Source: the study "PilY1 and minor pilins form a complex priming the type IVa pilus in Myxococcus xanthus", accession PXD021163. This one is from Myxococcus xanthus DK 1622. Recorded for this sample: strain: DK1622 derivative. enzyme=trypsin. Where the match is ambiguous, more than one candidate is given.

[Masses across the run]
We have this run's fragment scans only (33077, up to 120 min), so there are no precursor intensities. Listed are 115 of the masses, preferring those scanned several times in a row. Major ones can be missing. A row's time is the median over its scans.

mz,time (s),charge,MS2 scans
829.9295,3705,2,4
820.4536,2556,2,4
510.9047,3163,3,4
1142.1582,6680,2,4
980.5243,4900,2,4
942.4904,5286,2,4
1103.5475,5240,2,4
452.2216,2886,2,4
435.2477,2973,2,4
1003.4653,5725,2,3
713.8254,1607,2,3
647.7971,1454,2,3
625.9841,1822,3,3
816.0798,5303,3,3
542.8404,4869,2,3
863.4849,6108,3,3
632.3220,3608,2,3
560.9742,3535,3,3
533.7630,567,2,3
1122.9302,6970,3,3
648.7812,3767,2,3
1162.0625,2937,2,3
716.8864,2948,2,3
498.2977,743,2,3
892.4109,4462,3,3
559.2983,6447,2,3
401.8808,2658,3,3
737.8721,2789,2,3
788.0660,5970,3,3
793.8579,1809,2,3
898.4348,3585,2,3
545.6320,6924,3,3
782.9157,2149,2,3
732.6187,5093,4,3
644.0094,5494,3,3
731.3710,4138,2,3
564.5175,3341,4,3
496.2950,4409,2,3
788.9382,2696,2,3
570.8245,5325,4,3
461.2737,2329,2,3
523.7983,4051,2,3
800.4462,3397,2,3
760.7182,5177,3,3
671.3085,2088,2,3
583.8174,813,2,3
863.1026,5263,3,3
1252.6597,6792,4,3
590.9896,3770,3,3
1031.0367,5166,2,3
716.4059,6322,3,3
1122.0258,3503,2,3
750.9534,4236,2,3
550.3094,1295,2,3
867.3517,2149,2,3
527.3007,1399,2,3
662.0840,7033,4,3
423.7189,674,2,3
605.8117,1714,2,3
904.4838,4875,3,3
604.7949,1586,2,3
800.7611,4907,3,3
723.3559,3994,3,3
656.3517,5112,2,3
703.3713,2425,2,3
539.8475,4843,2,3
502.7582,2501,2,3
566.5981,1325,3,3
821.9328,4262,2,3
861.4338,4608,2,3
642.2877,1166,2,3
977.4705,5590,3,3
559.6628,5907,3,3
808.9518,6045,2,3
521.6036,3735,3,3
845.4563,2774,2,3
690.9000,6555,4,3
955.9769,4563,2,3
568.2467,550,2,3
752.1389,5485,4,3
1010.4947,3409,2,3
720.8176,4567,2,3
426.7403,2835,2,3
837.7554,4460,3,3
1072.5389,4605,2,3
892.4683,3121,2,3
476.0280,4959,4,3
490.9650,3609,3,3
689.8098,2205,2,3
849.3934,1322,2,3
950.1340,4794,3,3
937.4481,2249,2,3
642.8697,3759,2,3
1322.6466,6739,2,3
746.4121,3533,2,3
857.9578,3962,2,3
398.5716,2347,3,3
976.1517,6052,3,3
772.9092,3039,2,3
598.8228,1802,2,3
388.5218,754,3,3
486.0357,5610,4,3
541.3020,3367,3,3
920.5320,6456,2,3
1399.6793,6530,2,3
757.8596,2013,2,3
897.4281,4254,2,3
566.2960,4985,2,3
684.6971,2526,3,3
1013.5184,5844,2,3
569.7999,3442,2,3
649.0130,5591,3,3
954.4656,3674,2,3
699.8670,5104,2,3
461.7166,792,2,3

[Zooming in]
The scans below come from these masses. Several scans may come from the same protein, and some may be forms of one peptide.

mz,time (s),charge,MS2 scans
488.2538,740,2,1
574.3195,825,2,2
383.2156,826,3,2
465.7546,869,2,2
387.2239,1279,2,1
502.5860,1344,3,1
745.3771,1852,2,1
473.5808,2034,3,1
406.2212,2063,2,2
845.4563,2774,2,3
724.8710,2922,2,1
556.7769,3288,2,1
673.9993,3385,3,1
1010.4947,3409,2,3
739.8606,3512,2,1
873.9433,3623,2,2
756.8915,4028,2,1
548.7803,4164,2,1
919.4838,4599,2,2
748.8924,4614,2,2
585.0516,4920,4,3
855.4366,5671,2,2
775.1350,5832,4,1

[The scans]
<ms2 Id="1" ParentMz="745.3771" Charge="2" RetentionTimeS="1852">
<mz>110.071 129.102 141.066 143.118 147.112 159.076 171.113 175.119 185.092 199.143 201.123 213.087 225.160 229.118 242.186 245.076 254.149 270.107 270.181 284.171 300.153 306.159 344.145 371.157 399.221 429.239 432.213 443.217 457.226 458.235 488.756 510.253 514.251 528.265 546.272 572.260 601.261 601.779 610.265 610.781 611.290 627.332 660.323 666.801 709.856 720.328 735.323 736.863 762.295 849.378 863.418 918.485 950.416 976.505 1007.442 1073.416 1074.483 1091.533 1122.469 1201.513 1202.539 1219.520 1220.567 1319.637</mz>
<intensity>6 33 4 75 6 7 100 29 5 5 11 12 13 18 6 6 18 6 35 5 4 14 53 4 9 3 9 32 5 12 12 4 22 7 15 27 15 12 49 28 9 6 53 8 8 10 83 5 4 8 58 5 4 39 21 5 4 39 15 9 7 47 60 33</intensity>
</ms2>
Rank 1: AVVEDLKYEHMR
Probability correct: 0.99
Protein: Polyribonucleotide nucleotidyltransferase (pnp, Q1DAM1)
Peak labels: 110.07: imm(H) | 143.12: a2 | 171.11: b2 | 175.12: y1 | 199.14: internal-VV | 201.12: internal-VE-CO | 229.12: internal-VE | 242.19: a3 | 245.08: internal-ED | 270.18: b3 | 306.16: y2 | 344.15: internal-VED | 399.22: b4 | 432.21: y6(2+) | 443.22: y3 | 457.23: internal-VEDL | 488.76: y7(2+) | 514.25: b5 | 546.27: y8(2+) | 572.26: y4 | 601.78: y9-H2O(2+) | 627.33: b6 | 660.32: y10(2+) | 709.86: y11(2+) | 735.32: y5 | 736.86: p-NH3(2+) | 863.42: y6 | 918.49: b8 | 976.51: y7 | 1091.53: y8 | 1220.57: y9 | 1319.64: y10
Looks chimeric with: GTLPDGTEFDSSHK, charge 2, m/z 745.84; its peaks: 147.11: y1 | 159.08: b2 | 284.17: y2 | 458.24: y4 | 720.33: y6 | 849.38: y7 | 950.42: y8 | 1007.44: y9 | 1122.47: y10 | 1219.52: y11

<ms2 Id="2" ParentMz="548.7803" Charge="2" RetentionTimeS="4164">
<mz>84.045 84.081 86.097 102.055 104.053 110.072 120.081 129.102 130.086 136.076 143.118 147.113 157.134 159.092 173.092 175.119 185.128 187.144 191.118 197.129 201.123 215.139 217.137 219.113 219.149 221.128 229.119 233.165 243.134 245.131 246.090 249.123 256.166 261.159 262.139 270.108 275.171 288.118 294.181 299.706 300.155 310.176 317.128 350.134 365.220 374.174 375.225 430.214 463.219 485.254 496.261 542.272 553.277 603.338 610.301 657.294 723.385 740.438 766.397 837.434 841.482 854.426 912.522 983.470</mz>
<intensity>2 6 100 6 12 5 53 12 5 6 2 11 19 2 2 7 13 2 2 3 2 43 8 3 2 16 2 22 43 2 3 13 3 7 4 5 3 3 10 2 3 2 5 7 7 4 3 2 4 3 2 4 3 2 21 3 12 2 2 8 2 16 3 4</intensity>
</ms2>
Rank 1: LEMLGGMAFK
Probability correct: 0.99
Protein: Polyribonucleotide nucleotidyltransferase (pnp, Q1DAM1)
Peak labels: 84.05: imm(E-H2O) | 84.08: imm(K-NH3) | 86.10: imm(L/I) | 102.06: imm(E) | 104.05: imm(M) | 120.08: imm(F) | 129.10: y1-H2O | 130.09: y1-NH3 | 147.11: y1 | 191.12: internal-AF-CO | 215.14: a2 | 217.14: internal-ML-CO | 219.11: internal-AF | 243.13: b2 | 245.13: internal-ML | 246.09: internal-GGM | 294.18: y2 | 317.13: internal-GGMA | 365.22: y3 | 374.17: b3 | 496.26: y4 | 553.28: y5 | 610.30: y6 | 723.39: y7 | 854.43: y8 | 983.47: y9

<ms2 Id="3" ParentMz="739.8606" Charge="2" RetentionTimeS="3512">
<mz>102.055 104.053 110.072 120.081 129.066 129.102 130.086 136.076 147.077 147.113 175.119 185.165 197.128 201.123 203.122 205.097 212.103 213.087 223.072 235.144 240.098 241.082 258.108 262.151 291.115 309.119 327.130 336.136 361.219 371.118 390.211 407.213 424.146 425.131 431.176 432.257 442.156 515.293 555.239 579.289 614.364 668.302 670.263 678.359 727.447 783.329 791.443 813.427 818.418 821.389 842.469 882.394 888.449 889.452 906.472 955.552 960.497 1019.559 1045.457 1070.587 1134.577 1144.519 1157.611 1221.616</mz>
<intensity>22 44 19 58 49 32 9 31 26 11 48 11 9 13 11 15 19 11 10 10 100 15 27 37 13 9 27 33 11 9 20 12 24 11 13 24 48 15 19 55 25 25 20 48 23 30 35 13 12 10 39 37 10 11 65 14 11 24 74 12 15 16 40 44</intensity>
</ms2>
Rank 1: EQSDLDLVM(ox)AVSR
Probability correct: 0.99
Protein: Polyribonucleotide nucleotidyltransferase (pnp, Q1DAM1)
Peak labels: 102.06: a1 | 104.05: imm(M) | 175.12: y1 | 240.10: b2-H2O | 241.08: b2-NH3 | 258.11: b2 | 262.15: y2 | 327.13: b3-H2O | 361.22: y3 | 431.18: internal-SDLD | 432.26: y4 | 442.16: b4-H2O | 515.29: y5-CH4SO | 555.24: b5-H2O | 579.29: y5 | 614.36: y6-CH4SO | 670.26: b6-H2O | 678.36: y6 | 727.45: y7-CH4SO | 791.44: y7 | 842.47: y8-CH4SO | 888.45: y8-H2O | 889.45: y8-NH3 | 906.47: y8 | 955.55: y9-CH4SO | 1019.56: y9 | 1070.59: y10-CH4SO | 1134.58: y10 | 1157.61: y11-CH4SO | 1221.62: y11

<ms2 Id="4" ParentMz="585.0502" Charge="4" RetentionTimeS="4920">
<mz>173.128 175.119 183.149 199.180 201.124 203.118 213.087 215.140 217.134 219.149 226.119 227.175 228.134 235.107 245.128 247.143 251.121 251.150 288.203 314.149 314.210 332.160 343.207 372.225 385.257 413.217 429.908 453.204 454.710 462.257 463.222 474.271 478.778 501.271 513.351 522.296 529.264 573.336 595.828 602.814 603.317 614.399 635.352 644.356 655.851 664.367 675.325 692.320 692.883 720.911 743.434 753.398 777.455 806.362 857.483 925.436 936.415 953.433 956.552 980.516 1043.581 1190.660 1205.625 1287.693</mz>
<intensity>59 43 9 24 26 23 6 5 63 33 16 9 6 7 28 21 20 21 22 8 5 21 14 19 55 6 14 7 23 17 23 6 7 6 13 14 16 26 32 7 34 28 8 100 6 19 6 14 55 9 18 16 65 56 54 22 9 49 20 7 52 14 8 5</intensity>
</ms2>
Rank 1: FMLHYNFPPFSVNETKPLR
Probability correct: 0.99
Protein: Polyribonucleotide nucleotidyltransferase (pnp, Q1DAM1)
Peak labels: 175.12: y1 | 217.13: internal-FP-CO | 235.11: internal-FS | 245.13: internal-FP | 251.12: a2 | 251.15: internal-LH | 288.20: y2 | 314.15: internal-PFS-H2O | 332.16: internal-PFS | 372.23: y6(2+) | 385.26: y3 | 429.91: y11(3+) | 462.26: y12(3+) | 478.78: y8(2+) | 513.35: y4 | 522.30: y9(2+) | 529.26: b4 | 595.83: y10(2+) | 614.40: y5 | 635.35: y11-H2O(2+) | 644.36: y11(2+) | 692.32: b5 | 692.88: y12(2+) | 743.43: y6 | 806.36: b6 | 857.48: y7 | 925.44: a7 | 936.42: b7-NH3 | 953.43: b7 | 956.55: y8 | 1043.58: y9 | 1190.66: y10 | 1287.69: y11

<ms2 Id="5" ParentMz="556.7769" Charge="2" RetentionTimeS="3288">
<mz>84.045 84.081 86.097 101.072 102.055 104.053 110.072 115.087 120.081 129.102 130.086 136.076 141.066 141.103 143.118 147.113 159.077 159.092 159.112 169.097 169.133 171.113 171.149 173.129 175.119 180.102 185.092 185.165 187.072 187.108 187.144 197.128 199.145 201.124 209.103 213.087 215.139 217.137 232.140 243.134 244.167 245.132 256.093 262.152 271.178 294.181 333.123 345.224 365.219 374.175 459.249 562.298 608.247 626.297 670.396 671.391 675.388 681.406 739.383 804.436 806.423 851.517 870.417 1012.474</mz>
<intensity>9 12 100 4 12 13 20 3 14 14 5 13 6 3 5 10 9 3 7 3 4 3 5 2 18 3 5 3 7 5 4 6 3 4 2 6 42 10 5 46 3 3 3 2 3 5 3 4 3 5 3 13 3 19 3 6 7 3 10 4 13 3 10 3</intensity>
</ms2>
Compared with scan 2, the neutral mass is about 15.99 Da heavier. Shared peaks include that scan's b2, b3, y1, y2 and y3. Moved by the same mass: scan 2's y6 to 626.30, y7 to 739.38, y8 to 870.42.
Rank 1: LEMLGGM(ox)AFK
Probability correct: 0.99
Protein: Polyribonucleotide nucleotidyltransferase (pnp, Q1DAM1)
Peak labels: 84.05: imm(E-H2O) | 84.08: imm(K-NH3) | 86.10: imm(L/I) | 102.06: imm(E) | 104.05: imm(M) | 120.08: imm(F) | 129.10: y1-H2O | 130.09: y1-NH3 | 143.12: internal-LG-CO | 147.11: y1 | 171.11: internal-LG | 215.14: a2 | 217.14: internal-ML-CO | 243.13: b2 | 245.13: internal-ML | 294.18: y2 | 333.12: internal-GGM(ox)A | 365.22: y3 | 374.18: b3 | 562.30: y6-CH4SO | 626.30: y6 | 739.38: y7 | 806.42: y8-CH4SO | 870.42: y8

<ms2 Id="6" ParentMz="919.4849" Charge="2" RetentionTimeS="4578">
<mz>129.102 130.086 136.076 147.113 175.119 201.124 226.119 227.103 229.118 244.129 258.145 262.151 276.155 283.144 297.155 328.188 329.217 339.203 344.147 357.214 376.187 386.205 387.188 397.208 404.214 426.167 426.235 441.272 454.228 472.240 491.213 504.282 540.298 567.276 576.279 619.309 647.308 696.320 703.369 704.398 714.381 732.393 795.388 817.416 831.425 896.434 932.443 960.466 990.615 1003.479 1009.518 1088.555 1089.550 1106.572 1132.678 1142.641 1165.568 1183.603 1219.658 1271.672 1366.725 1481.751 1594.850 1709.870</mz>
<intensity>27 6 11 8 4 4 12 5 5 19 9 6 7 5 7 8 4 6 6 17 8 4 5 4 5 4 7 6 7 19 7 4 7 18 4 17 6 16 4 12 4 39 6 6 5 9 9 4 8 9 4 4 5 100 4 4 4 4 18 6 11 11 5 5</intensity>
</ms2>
Rank 1: KDIDFLPLTVEYQEK
Probability correct: 0.99
Protein: Polyribonucleotide nucleotidyltransferase (pnp, Q1DAM1)
Peak labels: 129.10: y1-H2O | 130.09: y1-NH3 | 136.08: imm(Y) | 147.11: y1 | 201.12: internal-TV | 226.12: b2-H2O | 227.10: b2-NH3 | 229.12: internal-DI | 244.13: b2 | 258.15: y2-H2O | 276.16: y2 | 329.22: a3 | 339.20: b3-H2O | 344.15: internal-DID | 357.21: b3 | 376.19: internal-IDF | 386.21: y3-H2O | 387.19: y3-NH3 | 404.21: y3 | 454.23: b4-H2O | 472.24: b4 | 491.21: internal-DIDF | 567.28: y4 | 619.31: b5 | 696.32: y5 | 703.37: internal-PLTVEY | 704.40: a6 | 714.38: b6-H2O | 732.39: b6 | 795.39: y6 | 896.43: y7 | 1009.52: y8 | 1088.56: y9-H2O | 1089.55: y9-NH3 | 1106.57: y9 | 1142.64: b10 | 1219.66: y10 | 1366.73: y11 | 1481.75: y12 | 1594.85: y13 | 1709.87: y14

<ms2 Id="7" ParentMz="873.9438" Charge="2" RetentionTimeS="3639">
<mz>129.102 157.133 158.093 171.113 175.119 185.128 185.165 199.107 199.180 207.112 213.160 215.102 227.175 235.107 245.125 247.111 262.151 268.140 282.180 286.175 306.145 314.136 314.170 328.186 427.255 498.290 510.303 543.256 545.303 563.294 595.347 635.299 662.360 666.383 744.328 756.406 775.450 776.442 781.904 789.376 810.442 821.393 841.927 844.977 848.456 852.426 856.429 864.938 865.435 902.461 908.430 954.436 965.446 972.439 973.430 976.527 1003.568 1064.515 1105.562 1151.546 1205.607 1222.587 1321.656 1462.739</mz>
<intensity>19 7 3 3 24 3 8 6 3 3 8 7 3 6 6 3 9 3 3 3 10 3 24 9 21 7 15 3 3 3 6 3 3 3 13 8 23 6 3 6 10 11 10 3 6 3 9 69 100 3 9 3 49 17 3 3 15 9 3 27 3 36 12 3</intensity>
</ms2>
Rank 1: QREQSDLDLVMAVSR
Probability correct: 0.99
Protein: Polyribonucleotide nucleotidyltransferase (pnp, Q1DAM1)
Peak labels: 158.09: y1-NH3 | 171.11: internal-AV | 175.12: y1 | 185.17: internal-LV-CO | 213.16: internal-LV | 245.13: y2-NH3 | 262.15: y2 | 268.14: b2-NH3 | 328.19: internal-DLV | 543.26: b9(2+) | 563.29: y5 | 662.36: y6 | 744.33: b6 | 775.45: y7 | 864.94: p-H2O(2+) | 865.44: p-NH3(2+) | 954.44: b8-H2O | 972.44: b8 | 1003.57: y9 | 1205.61: y11 | 1462.74: y13

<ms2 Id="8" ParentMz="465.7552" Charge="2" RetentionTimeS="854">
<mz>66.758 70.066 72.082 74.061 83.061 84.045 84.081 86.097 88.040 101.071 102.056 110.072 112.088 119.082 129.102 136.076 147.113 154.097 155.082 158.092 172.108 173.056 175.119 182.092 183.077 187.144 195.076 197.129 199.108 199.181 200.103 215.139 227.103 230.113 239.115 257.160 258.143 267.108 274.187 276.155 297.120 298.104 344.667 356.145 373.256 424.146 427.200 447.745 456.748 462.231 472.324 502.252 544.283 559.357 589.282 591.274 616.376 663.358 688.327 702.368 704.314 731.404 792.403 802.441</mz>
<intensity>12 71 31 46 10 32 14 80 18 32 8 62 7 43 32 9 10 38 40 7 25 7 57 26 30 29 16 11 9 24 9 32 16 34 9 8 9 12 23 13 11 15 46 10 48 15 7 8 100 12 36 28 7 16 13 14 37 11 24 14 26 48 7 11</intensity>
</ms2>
Rank 1: QADGSVVVR
Probability correct: 0.99
Protein: Polyribonucleotide nucleotidyltransferase (pnp, Q1DAM1)
Peak labels: 72.08: imm(V) | 84.05: imm(Q-NH3) | 88.04: imm(D) | 101.07: a1 | 112.09: imm(R-NH3) | 158.09: y1-NH3 | 172.11: a2 | 175.12: y1 | 182.09: b2-H2O | 183.08: b2-NH3 | 200.10: b2 | 257.16: y2-NH3 | 274.19: y2 | 297.12: b3-H2O | 298.10: b3-NH3 | 373.26: y3 | 456.75: p-H2O(2+) | 472.32: y4 | 559.36: y5 | 616.38: y6 | 731.40: y7 | 802.44: y8

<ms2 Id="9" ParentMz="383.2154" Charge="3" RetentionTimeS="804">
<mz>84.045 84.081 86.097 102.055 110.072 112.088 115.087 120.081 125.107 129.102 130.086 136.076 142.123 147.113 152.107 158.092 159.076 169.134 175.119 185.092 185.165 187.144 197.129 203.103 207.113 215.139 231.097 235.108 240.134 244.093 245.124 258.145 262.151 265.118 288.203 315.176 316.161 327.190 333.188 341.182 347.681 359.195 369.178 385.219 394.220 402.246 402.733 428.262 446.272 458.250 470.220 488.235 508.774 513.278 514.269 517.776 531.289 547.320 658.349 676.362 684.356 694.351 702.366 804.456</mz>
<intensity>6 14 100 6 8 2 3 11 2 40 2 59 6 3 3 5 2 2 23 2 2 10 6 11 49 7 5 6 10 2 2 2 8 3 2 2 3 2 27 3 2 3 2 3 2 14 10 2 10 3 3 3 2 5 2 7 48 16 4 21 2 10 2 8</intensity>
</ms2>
Rank 1: LTEKETLASR
Probability correct: 0.99
Protein: Polyribonucleotide nucleotidyltransferase (pnp, Q1DAM1)
Peak labels: 84.05: imm(E-H2O) | 84.08: imm(K-NH3) | 86.10: imm(L/I) | 102.06: imm(E) | 112.09: imm(R-NH3) | 158.09: y1-NH3 | 159.08: internal-AS | 175.12: y1 | 187.14: a2 | 197.13: b2-H2O | 203.10: internal-TE-CO | 215.14: b2 | 231.10: internal-TE | 240.13: internal-EK-H2O | 245.12: y2-NH3 | 258.15: internal-EK | 262.15: y2 | 315.18: y3-H2O | 316.16: y3-NH3 | 333.19: y3 | 341.18: internal-TEK-H2O | 359.20: internal-TEK | 394.22: y7-NH3(2+) | 402.73: y7(2+) | 428.26: y4-H2O | 446.27: y4 | 458.25: y8-H2O(2+) | 488.24: internal-TEKE | 508.77: y9-H2O(2+) | 517.78: y9(2+) | 547.32: y5 | 658.35: y6-H2O | 676.36: y6 | 684.36: b6-H2O | 702.37: b6 | 804.46: y7

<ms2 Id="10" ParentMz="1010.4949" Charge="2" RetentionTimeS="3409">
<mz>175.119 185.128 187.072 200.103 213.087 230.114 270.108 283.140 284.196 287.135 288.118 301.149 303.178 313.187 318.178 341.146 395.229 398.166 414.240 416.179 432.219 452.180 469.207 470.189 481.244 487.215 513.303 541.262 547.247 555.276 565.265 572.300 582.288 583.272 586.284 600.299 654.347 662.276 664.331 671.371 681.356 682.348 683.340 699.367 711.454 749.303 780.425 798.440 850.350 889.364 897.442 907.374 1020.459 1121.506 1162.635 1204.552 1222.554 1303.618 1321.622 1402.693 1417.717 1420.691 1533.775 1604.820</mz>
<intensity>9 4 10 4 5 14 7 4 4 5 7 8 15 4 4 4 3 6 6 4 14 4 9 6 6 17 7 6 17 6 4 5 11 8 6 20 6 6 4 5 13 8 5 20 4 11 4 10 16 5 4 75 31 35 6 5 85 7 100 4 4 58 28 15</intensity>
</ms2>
Rank 1: GETQALVVTTLGTSDDEQR
Probability correct: 0.99
Protein: Polyribonucleotide nucleotidyltransferase (pnp, Q1DAM1)
Peak labels: 175.12: y1 | 185.13: internal-AL | 187.07: b2 | 200.10: internal-QA | 230.11: internal-TQ | 270.11: b3-H2O | 283.14: internal-TQA-H2O | 284.20: internal-ALV | 288.12: b3 | 301.15: internal-TQA | 303.18: y2 | 313.19: internal-QAL | 398.17: b4-H2O | 416.18: b4 | 432.22: y3 | 469.21: b5-H2O | 470.19: b5-NH3 | 487.22: b5 | 547.25: y4 | 572.30: a6 | 582.29: b6-H2O | 583.27: b6-NH3 | 600.30: b6 | 662.28: y5 | 671.37: a7 | 681.36: b7-H2O | 699.37: b7 | 749.30: y6 | 780.43: b8-H2O | 798.44: b8 | 850.35: y7 | 889.36: y8-H2O | 907.37: y8 | 1020.46: y9 | 1121.51: y10 | 1204.55: y11-H2O | 1222.55: y11 | 1303.62: y12-H2O | 1321.62: y12 | 1402.69: y13-H2O | 1420.69: y13 | 1533.78: y14 | 1604.82: y15

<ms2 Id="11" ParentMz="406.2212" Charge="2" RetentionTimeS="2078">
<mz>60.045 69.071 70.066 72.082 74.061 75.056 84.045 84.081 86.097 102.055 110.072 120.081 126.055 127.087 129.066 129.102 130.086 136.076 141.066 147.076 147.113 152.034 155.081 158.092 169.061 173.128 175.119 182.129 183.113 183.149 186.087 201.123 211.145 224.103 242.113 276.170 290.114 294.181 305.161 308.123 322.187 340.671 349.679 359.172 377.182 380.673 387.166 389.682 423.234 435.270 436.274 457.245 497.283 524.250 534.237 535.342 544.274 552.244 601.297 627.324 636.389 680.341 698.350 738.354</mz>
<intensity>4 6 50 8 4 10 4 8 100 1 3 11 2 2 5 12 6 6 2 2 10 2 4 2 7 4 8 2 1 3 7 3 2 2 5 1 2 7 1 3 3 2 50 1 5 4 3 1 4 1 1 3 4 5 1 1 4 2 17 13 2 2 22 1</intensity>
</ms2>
Rank 1: IPGSYFK
Probability correct: 0.99
Protein: Polyribonucleotide nucleotidyltransferase (pnp, Q1DAM1)
Peak labels: 60.05: imm(S) | 70.07: imm(P) | 84.08: imm(K-NH3) | 86.10: imm(L/I) | 120.08: imm(F) | 127.09: internal-PG-CO | 129.10: y1-H2O | 130.09: y1-NH3 | 136.08: imm(Y) | 147.11: y1 | 155.08: internal-PG | 183.15: a2 | 211.15: b2 | 224.10: internal-PGS-H2O | 242.11: internal-PGS | 276.17: y2-H2O | 290.11: internal-GSY-H2O | 294.18: y2 | 308.12: internal-GSY | 340.67: y6-H2O(2+) | 349.68: y6(2+) | 457.25: y3 | 544.27: y4 | 552.24: internal-PGSYF | 601.30: y5 | 680.34: y6-H2O | 698.35: y6

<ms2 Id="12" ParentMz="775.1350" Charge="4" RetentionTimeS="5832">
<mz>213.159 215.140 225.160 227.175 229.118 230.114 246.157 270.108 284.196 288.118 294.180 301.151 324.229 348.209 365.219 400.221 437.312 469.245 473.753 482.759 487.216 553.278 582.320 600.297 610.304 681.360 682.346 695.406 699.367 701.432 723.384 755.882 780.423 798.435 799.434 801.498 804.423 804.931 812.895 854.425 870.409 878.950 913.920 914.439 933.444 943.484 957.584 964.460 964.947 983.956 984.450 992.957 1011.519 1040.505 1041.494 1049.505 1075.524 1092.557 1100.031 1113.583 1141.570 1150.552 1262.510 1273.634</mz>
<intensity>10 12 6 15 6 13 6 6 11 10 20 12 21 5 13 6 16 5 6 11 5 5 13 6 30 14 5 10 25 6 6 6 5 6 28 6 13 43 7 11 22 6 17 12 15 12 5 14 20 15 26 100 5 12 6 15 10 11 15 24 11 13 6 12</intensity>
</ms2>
Against scan 10, the neutral mass is about 1077.54 Da heavier. Shared peaks include that scan's b3, b5, b6, b7 and b8.
Rank 1: GETQALVVTTLGTSDDEQRLEMLGGMAFK
Probability correct: 0.99
Protein: Polyribonucleotide nucleotidyltransferase (pnp, Q1DAM1)
Peak labels: 213.16: internal-LV | 215.14: internal-TL | 230.11: internal-TQ | 270.11: b3-H2O | 284.20: internal-ALV | 288.12: b3 | 294.18: y2 | 301.15: internal-TQA | 365.22: y3 | 487.22: b5 | 553.28: y5 | 600.30: b6 | 610.30: y6 | 681.36: b7-H2O | 682.35: b7-NH3 | 699.37: b7 | 723.38: y7 | 780.42: b8-H2O | 798.44: b8 | 812.90: y14(2+) | 854.43: y8 | 870.41: y15(2+) | 913.92: y16(2+) | 964.46: y17(2+) | 983.96: y18-H2O(2+) | 984.45: y18-NH3(2+) | 992.96: y18(2+) | 1040.51: y19-H2O(2+) | 1049.51: y19(2+) | 1100.03: y20(2+) | 1150.55: y21(2+)

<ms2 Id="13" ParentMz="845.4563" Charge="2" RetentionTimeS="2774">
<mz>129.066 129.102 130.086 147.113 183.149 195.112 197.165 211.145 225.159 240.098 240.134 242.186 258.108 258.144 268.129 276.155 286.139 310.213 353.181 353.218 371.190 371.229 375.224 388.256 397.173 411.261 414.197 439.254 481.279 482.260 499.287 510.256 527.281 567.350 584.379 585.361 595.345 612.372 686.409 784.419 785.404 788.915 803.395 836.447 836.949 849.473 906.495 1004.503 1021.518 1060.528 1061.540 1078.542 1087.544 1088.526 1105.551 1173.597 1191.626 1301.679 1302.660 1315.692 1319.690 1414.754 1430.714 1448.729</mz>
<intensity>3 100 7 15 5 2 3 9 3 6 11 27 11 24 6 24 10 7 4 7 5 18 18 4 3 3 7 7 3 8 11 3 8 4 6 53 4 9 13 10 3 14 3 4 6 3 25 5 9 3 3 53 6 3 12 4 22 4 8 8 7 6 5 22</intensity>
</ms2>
Rank 1: LKEQLGDGYTPLVEK
Probability correct: 0.99
Protein: Polyribonucleotide nucleotidyltransferase (pnp, Q1DAM1)
Peak labels: 129.10: y1-H2O | 130.09: y1-NH3 | 147.11: y1 | 183.15: internal-PL-CO | 211.15: internal-PL | 225.16: b2-NH3 | 240.10: internal-EQ-H2O | 242.19: b2 | 258.11: internal-EQ | 258.14: y2-H2O | 276.16: y2 | 286.14: internal-LGD | 310.21: internal-PLV | 353.18: internal-EQL-H2O | 353.22: b3-H2O | 371.19: internal-EQL | 371.23: b3 | 375.22: y3 | 411.26: internal-TPLV | 414.20: internal-QLGD | 439.25: internal-PLVE | 481.28: b4-H2O | 482.26: b4-NH3 | 499.29: b4 | 567.35: y5-H2O | 584.38: a5 | 585.36: y5 | 595.35: b5-NH3 | 612.37: b5 | 686.41: y6 | 784.42: b7 | 788.92: y14(2+) | 836.45: p-H2O(2+) | 836.95: p-NH3(2+) | 849.47: y7 | 906.50: y8 | 1004.50: b9 | 1021.52: y9 | 1060.53: y10-H2O | 1061.54: y10-H2O isotope | 1078.54: y10 | 1087.54: b10-H2O | 1088.53: b10-NH3 | 1105.55: b10 | 1191.63: y11 | 1301.68: y12-H2O | 1302.66: y12-NH3 | 1315.69: b12 | 1319.69: y12 | 1414.75: b13 | 1430.71: y13-H2O | 1448.73: y13

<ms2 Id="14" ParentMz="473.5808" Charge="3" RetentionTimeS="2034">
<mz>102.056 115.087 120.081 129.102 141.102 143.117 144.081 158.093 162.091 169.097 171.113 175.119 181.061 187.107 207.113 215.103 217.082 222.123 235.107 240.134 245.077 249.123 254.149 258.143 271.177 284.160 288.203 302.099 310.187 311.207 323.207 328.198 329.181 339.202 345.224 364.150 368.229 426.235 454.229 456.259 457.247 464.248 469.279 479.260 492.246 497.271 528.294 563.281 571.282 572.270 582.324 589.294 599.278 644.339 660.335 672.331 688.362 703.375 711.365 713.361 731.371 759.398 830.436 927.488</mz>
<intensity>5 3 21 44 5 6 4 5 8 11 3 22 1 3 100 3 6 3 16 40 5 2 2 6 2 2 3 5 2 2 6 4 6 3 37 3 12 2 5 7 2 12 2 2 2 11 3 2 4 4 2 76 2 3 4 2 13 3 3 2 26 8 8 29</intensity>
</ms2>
Rank 1: SFEKPAAVDEGLR
Probability correct: 0.99
Protein: Polyribonucleotide nucleotidyltransferase (pnp, Q1DAM1)
Peak labels: 102.06: imm(E) | 120.08: imm(F) | 141.10: internal-PA-CO | 143.12: internal-AV-CO | 158.09: y1-NH3 | 169.10: internal-PA | 171.11: internal-AV | 175.12: y1 | 187.11: internal-VD-CO | 207.11: a2 | 215.10: internal-VD | 217.08: internal-DE-CO | 235.11: b2 | 240.13: internal-PAA | 245.08: internal-DE | 258.14: internal-EK | 271.18: y2-NH3 | 288.20: y2 | 302.10: internal-DEG | 328.20: y3-NH3 | 339.20: internal-PAAV | 345.22: y3 | 364.15: b3 | 368.23: internal-KPAA | 426.24: internal-EKPA | 454.23: internal-PAAVD | 456.26: y4-H2O | 464.25: y9(2+) | 492.25: b4 | 528.29: y10(2+) | 571.28: b5-H2O | 572.27: b5-NH3 | 589.29: b5 | 660.34: b6 | 688.36: y6 | 703.38: a7 | 713.36: b7-H2O | 731.37: b7 | 759.40: y7 | 830.44: b8 | 927.49: y9

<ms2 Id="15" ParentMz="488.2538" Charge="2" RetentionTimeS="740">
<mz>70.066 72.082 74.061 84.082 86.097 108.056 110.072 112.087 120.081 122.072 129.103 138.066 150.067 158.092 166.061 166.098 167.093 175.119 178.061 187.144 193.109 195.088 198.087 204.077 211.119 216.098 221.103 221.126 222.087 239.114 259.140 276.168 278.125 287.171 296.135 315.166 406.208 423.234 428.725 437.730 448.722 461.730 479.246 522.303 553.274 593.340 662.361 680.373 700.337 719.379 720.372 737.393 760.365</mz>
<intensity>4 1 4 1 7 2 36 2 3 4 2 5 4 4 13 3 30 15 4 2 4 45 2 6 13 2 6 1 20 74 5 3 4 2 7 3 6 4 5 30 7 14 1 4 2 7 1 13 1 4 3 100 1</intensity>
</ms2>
Rank 1: THGSAVFTR
Probability correct: 0.99
Protein: Polyribonucleotide nucleotidyltransferase (pnp, Q1DAM1)
Peak labels: 72.08: imm(V) | 74.06: a1 | 110.07: imm(H) | 112.09: imm(R-NH3) | 120.08: imm(F) | 158.09: y1-NH3 | 167.09: internal-HG-CO | 175.12: y1 | 195.09: internal-HG | 198.09: internal-GSA-H2O | 211.12: a2 | 216.10: internal-GSA | 221.10: b2-H2O | 239.11: b2 | 259.14: y2-NH3 | 276.17: y2 | 278.13: b3-H2O | 296.14: b3 | 315.17: internal-GSAV | 406.21: y3-NH3 | 423.23: y3 | 428.73: y8-H2O(2+) | 437.73: y8(2+) | 479.25: p-H2O(2+) | 522.30: y4 | 553.27: b6 | 593.34: y5 | 662.36: y6-H2O | 680.37: y6 | 700.34: b7 | 719.38: y7-H2O | 720.37: y7-NH3 | 737.39: y7

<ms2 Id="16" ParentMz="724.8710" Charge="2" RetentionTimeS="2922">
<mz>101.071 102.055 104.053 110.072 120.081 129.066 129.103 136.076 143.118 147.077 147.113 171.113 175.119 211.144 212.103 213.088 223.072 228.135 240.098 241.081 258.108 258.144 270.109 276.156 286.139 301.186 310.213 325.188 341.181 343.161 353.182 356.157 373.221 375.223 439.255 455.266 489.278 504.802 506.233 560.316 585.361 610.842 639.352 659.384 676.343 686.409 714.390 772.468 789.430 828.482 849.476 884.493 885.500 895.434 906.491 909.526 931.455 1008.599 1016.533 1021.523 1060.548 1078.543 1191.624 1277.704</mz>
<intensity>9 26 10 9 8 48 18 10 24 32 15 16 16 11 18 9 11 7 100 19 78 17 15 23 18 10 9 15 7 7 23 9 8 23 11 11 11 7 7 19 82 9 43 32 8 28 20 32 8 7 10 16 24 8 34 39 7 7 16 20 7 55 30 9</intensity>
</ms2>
Against scan 13, this peptide measures about 241.17 Da lighter. Recurring here: that scan's y3, y5, y6, y7, y8, y9, y10 and y11. Shifted by that mass: that scan's b4 to 258.11 (b2 here).
Rank 1: EQLGDGYTPLVEK
Probability correct: 0.90
Protein: Polyribonucleotide nucleotidyltransferase (pnp, Q1DAM1)
Peak labels: 101.07: imm(Q) | 102.06: a1 | 129.10: y1-H2O | 136.08: imm(Y) | 143.12: internal-LG-CO | 147.11: y1 | 171.11: internal-LG | 211.14: internal-PL | 240.10: b2-H2O | 241.08: b2-NH3 | 258.11: b2 | 258.14: y2-H2O | 276.16: y2 | 286.14: internal-LGD | 310.21: internal-PLV | 343.16: internal-LGDG | 353.18: b3-H2O | 375.22: y3 | 439.26: internal-PLVE | 585.36: y5 | 686.41: y6 | 849.48: y7 | 906.49: y8 | 1021.52: y9 | 1078.54: y10 | 1191.62: y11

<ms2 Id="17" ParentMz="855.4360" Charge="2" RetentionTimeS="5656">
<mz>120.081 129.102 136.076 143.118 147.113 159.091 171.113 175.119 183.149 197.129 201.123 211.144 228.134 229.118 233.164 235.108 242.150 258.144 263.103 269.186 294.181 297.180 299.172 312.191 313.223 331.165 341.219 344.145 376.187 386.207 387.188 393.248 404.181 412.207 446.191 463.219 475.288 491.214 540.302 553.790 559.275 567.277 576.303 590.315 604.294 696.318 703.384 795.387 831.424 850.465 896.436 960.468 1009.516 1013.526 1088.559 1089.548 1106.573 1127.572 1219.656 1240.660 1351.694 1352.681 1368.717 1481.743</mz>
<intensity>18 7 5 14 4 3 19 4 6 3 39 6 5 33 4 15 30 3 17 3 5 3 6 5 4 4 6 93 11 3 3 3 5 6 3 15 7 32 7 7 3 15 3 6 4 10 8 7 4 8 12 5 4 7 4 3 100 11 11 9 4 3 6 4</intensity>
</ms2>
Compared with scan 6, this peptide measures about 128.10 Da lighter. Recurring here: scan 6's y4, y5, y6, y7, y8, y9, y10 and y12. Shifted by that mass: scan 6's b3 to 229.12 (b2 here), b4 to 344.15 (b3 here), b5 to 491.21 (b4 here), b6 to 604.29 (b5 here).
Rank 1: DIDFLPLTVEYQEK
Probability correct: 0.99
Protein: Polyribonucleotide nucleotidyltransferase (pnp, Q1DAM1)
Peak labels: 120.08: imm(F) | 129.10: y1-H2O | 136.08: imm(Y) | 147.11: y1 | 183.15: internal-LP-CO | 201.12: a2 | 211.14: internal-LP | 229.12: b2 | 235.11: internal-DF-CO | 258.14: y2-H2O | 263.10: internal-DF | 294.18: internal-PLT-H2O | 312.19: internal-PLT | 344.15: b3 | 376.19: internal-IDF | 386.21: y3-H2O | 387.19: y3-NH3 | 463.22: a4 | 491.21: b4 | 540.30: internal-PLTVE | 553.79: y9(2+) | 567.28: y4 | 576.30: a5 | 604.29: b5 | 696.32: y5 | 795.39: y6 | 896.44: y7 | 1009.52: y8 | 1088.56: y9-H2O | 1089.55: y9-NH3 | 1106.57: y9 | 1219.66: y10 | 1481.74: y12
Looks chimeric with: GIAVQLNYFLDTGAVK, charge 2, m/z 854.97; its peaks: 171.11: b2 | 242.15: b3 | 341.22: b4 | 475.29: y5 | 590.32: y6 | 850.47: y8 | 1013.53: y9 | 1127.57: y10 | 1240.66: y11 | 1368.72: y12

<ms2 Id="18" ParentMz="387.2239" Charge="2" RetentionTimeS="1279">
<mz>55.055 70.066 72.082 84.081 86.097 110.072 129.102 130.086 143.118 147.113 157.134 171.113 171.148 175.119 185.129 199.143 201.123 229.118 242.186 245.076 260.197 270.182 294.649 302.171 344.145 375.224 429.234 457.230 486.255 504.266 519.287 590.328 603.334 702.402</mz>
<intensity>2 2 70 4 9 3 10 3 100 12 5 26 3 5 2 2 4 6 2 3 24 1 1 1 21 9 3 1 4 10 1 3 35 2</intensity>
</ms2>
Relative to scan 1, the neutral mass is about 716.31 Da lighter. The peaks in common include that scan's b2 and b3. Moved by the same mass: scan 1's y6 to 147.11 (y1 here), y7 to 260.20 (y2 here), y8 to 375.22 (y3 here), y9 to 504.27 (y4 here), y10 to 603.33 (y5 here).
Rank 1: AVVEDLK
Probability correct: 0.99
Protein: Polyribonucleotide nucleotidyltransferase (pnp, Q1DAM1)
Peak labels: 72.08: imm(V) | 84.08: imm(K-NH3) | 86.10: imm(L/I) | 129.10: y1-H2O | 130.09: y1-NH3 | 143.12: a2 | 147.11: y1 | 171.11: b2 | 171.15: internal-VV-CO | 199.14: internal-VV | 201.12: internal-VE-CO | 229.12: internal-VE | 242.19: a3 | 245.08: internal-ED | 260.20: y2 | 270.18: b3 | 302.17: y5(2+) | 344.15: internal-VED | 375.22: y3 | 457.23: internal-VEDL | 486.26: y4-H2O | 504.27: y4 | 603.33: y5 | 702.40: y6

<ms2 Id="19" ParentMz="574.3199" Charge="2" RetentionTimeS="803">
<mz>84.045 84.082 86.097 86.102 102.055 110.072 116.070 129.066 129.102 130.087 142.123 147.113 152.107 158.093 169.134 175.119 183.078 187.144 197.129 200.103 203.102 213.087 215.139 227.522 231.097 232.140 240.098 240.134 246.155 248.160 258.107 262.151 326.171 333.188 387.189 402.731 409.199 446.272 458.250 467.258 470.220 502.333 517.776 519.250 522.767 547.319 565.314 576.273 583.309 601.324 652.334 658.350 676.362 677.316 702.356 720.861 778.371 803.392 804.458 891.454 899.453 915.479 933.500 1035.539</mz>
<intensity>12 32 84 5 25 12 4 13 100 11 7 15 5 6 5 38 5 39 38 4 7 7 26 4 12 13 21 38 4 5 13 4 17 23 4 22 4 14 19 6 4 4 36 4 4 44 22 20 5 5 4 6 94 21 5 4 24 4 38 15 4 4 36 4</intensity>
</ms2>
The same neutral mass as scan 9, in a different charge state and at about the same time. Shared peaks include scan 9's y2, y3, y4, y5, y6, y7, y7(2+) and y9(2+).
Rank 1: LTEKETLASR
Probability correct: 0.99
Protein: Polyribonucleotide nucleotidyltransferase (pnp, Q1DAM1)
Peak labels: 84.05: imm(E-H2O) | 84.08: imm(K-NH3) | 86.10: imm(L/I) | 102.06: imm(E) | 158.09: y1-NH3 | 175.12: y1 | 187.14: a2 | 197.13: b2-H2O | 203.10: internal-TE-CO | 213.09: internal-TE-H2O | 215.14: b2 | 231.10: internal-TE | 262.15: y2 | 326.17: b3-H2O | 333.19: y3 | 387.19: internal-EKE | 402.73: y7(2+) | 446.27: y4 | 458.25: y8-H2O(2+) | 467.26: y8(2+) | 517.78: y9(2+) | 547.32: y5 | 565.31: p-H2O(2+) | 583.31: b5-H2O | 601.32: b5 | 658.35: y6-H2O | 676.36: y6 | 804.46: y7 | 933.50: y8

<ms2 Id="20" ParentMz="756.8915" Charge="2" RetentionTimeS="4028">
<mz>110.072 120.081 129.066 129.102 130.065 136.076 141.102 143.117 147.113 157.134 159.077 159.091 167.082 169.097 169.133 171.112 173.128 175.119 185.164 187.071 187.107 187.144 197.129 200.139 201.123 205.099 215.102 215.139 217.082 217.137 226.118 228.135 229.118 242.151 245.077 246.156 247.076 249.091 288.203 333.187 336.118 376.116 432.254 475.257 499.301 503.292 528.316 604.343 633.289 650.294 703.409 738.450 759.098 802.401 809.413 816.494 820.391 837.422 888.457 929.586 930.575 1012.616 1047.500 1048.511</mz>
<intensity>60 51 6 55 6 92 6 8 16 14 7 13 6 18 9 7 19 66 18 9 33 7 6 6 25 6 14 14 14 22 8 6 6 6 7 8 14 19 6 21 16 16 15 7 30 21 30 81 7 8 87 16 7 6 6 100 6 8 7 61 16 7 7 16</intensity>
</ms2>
Rank 1: YGDTM(ox)LLVTAVSAR
Probability correct: 0.99
Protein: Polyribonucleotide nucleotidyltransferase (pnp, Q1DAM1)
Peak labels: 136.08: imm(Y) | 143.12: internal-AV-CO | 159.08: internal-SA | 169.10: internal-VS-H2O | 171.11: internal-AV | 173.13: internal-VT-CO | 175.12: y1 | 187.11: internal-VS | 201.12: internal-VT | 217.08: internal-DT | 246.16: y2 | 249.09: internal-TM(ox) | 333.19: y3 | 336.12: b3 | 432.25: y4 | 475.26: internal-TM(ox)LL | 503.29: y5 | 604.34: y6 | 633.29: b6-CH4SO | 703.41: y7 | 816.49: y8 | 929.59: y9 | 1012.62: y10-CH4SO

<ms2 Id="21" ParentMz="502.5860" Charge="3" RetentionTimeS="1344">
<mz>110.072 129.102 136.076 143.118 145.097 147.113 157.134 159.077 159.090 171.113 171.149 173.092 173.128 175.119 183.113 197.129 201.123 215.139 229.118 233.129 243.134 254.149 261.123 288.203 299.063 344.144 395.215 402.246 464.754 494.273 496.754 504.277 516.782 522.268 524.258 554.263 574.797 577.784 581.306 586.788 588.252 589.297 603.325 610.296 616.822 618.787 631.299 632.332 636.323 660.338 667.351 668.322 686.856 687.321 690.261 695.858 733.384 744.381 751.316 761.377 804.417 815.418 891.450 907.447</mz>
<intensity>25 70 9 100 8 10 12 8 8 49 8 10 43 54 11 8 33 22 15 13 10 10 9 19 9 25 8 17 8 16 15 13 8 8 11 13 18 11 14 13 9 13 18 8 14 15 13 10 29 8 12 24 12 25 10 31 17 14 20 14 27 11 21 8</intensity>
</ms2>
Compared with scan 1, the neutral mass is about 16.00 Da heavier. Recurring here: that scan's b2 and y1. Shifted by that mass, divided by the ion's charge: scan 1's y4 to 588.25, y5 to 751.32, y7(2+) to 496.75, y8(2+) to 554.26, y10(2+) to 668.32.
Rank 1: AVVEDLKYEHM(ox)R
Probability correct: 0.99
Protein: Polyribonucleotide nucleotidyltransferase (pnp, Q1DAM1)
Peak labels: 110.07: imm(H) | 136.08: imm(Y) | 143.12: a2 | 171.11: b2 | 175.12: y1 | 344.14: internal-VED | 395.22: y3-CH4SO | 464.75: y7-CH4SO(2+) | 496.75: y7(2+) | 522.27: y8-CH4SO(2+) | 524.26: y4-CH4SO | 554.26: y8(2+) | 586.79: y9-CH4SO(2+) | 588.25: y4 | 618.79: y9(2+) | 636.32: y10-CH4SO(2+) | 668.32: y10(2+) | 687.32: y5-CH4SO | 751.32: y5 | 815.42: y6-CH4SO
Looks chimeric with: LSATQSLER, charge 2, m/z 502.77; its peaks: 201.12: b2 | 504.28: y4 | 632.33: y5 | 733.38: y6 | 804.42: y7 | 891.45: y8

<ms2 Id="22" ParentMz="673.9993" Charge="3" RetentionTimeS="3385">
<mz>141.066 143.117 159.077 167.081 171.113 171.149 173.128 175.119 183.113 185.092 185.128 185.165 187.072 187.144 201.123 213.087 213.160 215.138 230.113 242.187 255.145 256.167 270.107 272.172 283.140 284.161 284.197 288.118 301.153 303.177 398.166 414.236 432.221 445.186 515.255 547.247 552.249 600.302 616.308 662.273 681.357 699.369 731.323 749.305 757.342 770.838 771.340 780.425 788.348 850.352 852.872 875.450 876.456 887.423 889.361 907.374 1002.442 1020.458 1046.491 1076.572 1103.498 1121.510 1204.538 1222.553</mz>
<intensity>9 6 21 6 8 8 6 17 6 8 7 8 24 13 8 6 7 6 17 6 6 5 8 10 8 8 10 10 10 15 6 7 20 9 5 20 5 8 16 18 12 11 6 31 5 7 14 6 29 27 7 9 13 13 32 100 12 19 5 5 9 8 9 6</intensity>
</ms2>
Same neutral mass as scan 10, in a different charge state and at about the same time. Shared peaks include that scan's y4, y5, y6, y7, y8, y9, y10 and y11.
Rank 1: GETQALVVTTLGTSDDEQR
Probability correct: 0.99
Protein: Polyribonucleotide nucleotidyltransferase (pnp, Q1DAM1)
Peak labels: 143.12: internal-LG-CO | 159.08: a2 | 171.11: internal-LG | 173.13: internal-VT-CO | 175.12: y1 | 183.11: internal-VT-H2O | 185.13: internal-AL | 185.17: internal-LV-CO | 187.07: b2 | 187.14: internal-TL-CO | 201.12: internal-VT | 213.16: internal-LV | 215.14: internal-TL | 230.11: internal-TQ | 270.11: b3-H2O | 283.14: internal-TQA-H2O | 284.20: internal-ALV | 288.12: b3 | 301.15: internal-TQA | 303.18: y2 | 398.17: b4-H2O | 414.24: internal-TQAL | 432.22: y3 | 445.19: y8-H2O(2+) | 547.25: y4 | 552.25: y10-H2O(2+) | 600.30: b6 | 662.27: y5 | 681.36: b7-H2O | 699.37: b7 | 749.31: y6 | 780.43: b8-H2O | 850.35: y7 | 889.36: y8-H2O | 907.37: y8 | 1002.44: y9-H2O | 1020.46: y9 | 1103.50: y10-H2O | 1121.51: y10 | 1204.54: y11-H2O | 1222.55: y11

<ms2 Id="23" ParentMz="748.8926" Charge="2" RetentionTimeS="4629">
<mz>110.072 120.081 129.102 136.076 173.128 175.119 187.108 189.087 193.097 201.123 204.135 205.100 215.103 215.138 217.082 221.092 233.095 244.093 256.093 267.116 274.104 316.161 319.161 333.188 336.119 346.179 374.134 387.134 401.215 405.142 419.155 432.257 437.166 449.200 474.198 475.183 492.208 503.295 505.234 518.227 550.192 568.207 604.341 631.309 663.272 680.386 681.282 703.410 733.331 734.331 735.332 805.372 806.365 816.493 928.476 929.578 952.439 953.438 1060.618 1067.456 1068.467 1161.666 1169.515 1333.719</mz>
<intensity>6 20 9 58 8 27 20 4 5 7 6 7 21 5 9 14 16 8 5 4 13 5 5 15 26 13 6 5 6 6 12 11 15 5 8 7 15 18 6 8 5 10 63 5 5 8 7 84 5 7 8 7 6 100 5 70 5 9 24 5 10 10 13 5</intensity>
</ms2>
Compared with scan 20, the neutral mass is about 16.00 Da lighter. Shared peaks include scan 20's y1, y3, y4, y5, y6, y7, y8 and y9.
Rank 1: YGDTMLLVTAVSAR
Probability correct: 0.99
Protein: Polyribonucleotide nucleotidyltransferase (pnp, Q1DAM1)
Peak labels: 136.08: imm(Y) | 173.13: internal-VT-CO | 175.12: y1 | 187.11: internal-VS | 189.09: internal-DT-CO | 193.10: a2 | 201.12: internal-VT | 205.10: internal-TM-CO | 217.08: internal-DT | 221.09: b2 | 233.10: internal-TM | 256.09: internal-GDT-H2O | 274.10: internal-GDT | 316.16: y3-NH3 | 333.19: y3 | 336.12: b3 | 346.18: internal-TML | 405.14: internal-GDTM | 419.16: b4-H2O | 432.26: y4 | 437.17: b4 | 503.30: y5 | 550.19: b5-H2O | 568.21: b5 | 604.34: y6 | 703.41: y7 | 816.49: y8 | 929.58: y9 | 1060.62: y10 | 1161.67: y11 | 1333.72: y13

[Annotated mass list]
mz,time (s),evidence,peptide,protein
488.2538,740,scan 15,THGSAVFTR,pnp
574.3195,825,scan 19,LTEKETLASR,pnp
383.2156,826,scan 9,LTEKETLASR,pnp
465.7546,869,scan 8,QADGSVVVR,pnp
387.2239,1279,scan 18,AVVEDLK,pnp
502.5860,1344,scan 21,AVVEDLKYEHM(ox)R,pnp
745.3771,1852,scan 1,AVVEDLKYEHMR,pnp
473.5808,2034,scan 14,SFEKPAAVDEGLR,pnp
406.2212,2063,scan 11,IPGSYFK,pnp
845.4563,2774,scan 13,LKEQLGDGYTPLVEK,pnp
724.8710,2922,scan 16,EQLGDGYTPLVEK,pnp
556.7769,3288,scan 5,LEMLGGM(ox)AFK,pnp
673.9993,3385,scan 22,GETQALVVTTLGTSDDEQR,pnp
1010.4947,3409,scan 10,GETQALVVTTLGTSDDEQR,pnp
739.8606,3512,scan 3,EQSDLDLVM(ox)AVSR,pnp
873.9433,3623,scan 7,QREQSDLDLVMAVSR,pnp
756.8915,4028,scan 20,YGDTM(ox)LLVTAVSAR,pnp
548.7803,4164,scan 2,LEMLGGMAFK,pnp
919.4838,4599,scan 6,KDIDFLPLTVEYQEK,pnp
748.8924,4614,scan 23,YGDTMLLVTAVSAR,pnp
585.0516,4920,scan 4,FMLHYNFPPFSVNETKPLR,pnp
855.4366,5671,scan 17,DIDFLPLTVEYQEK,pnp
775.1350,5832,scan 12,GETQALVVTTLGTSDDEQRLEMLGGMAFK,pnp

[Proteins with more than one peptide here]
- Scans 1, 2, 3, 4, 5, 6, 7, 8, 9, 10, 11, 12, 13, 14, 15, 16, 17, 18, 19, 20, 21, 22 and 23: 18 peptides of Polyribonucleotide nucleotidyltransferase (pnp, Q1DAM1). These scans cover residues 23-45, 48-62, 69-75, 80-89, 165-179, 228-240, 278-292, 296-307, 337-374 and 376-394 of its 722 residues.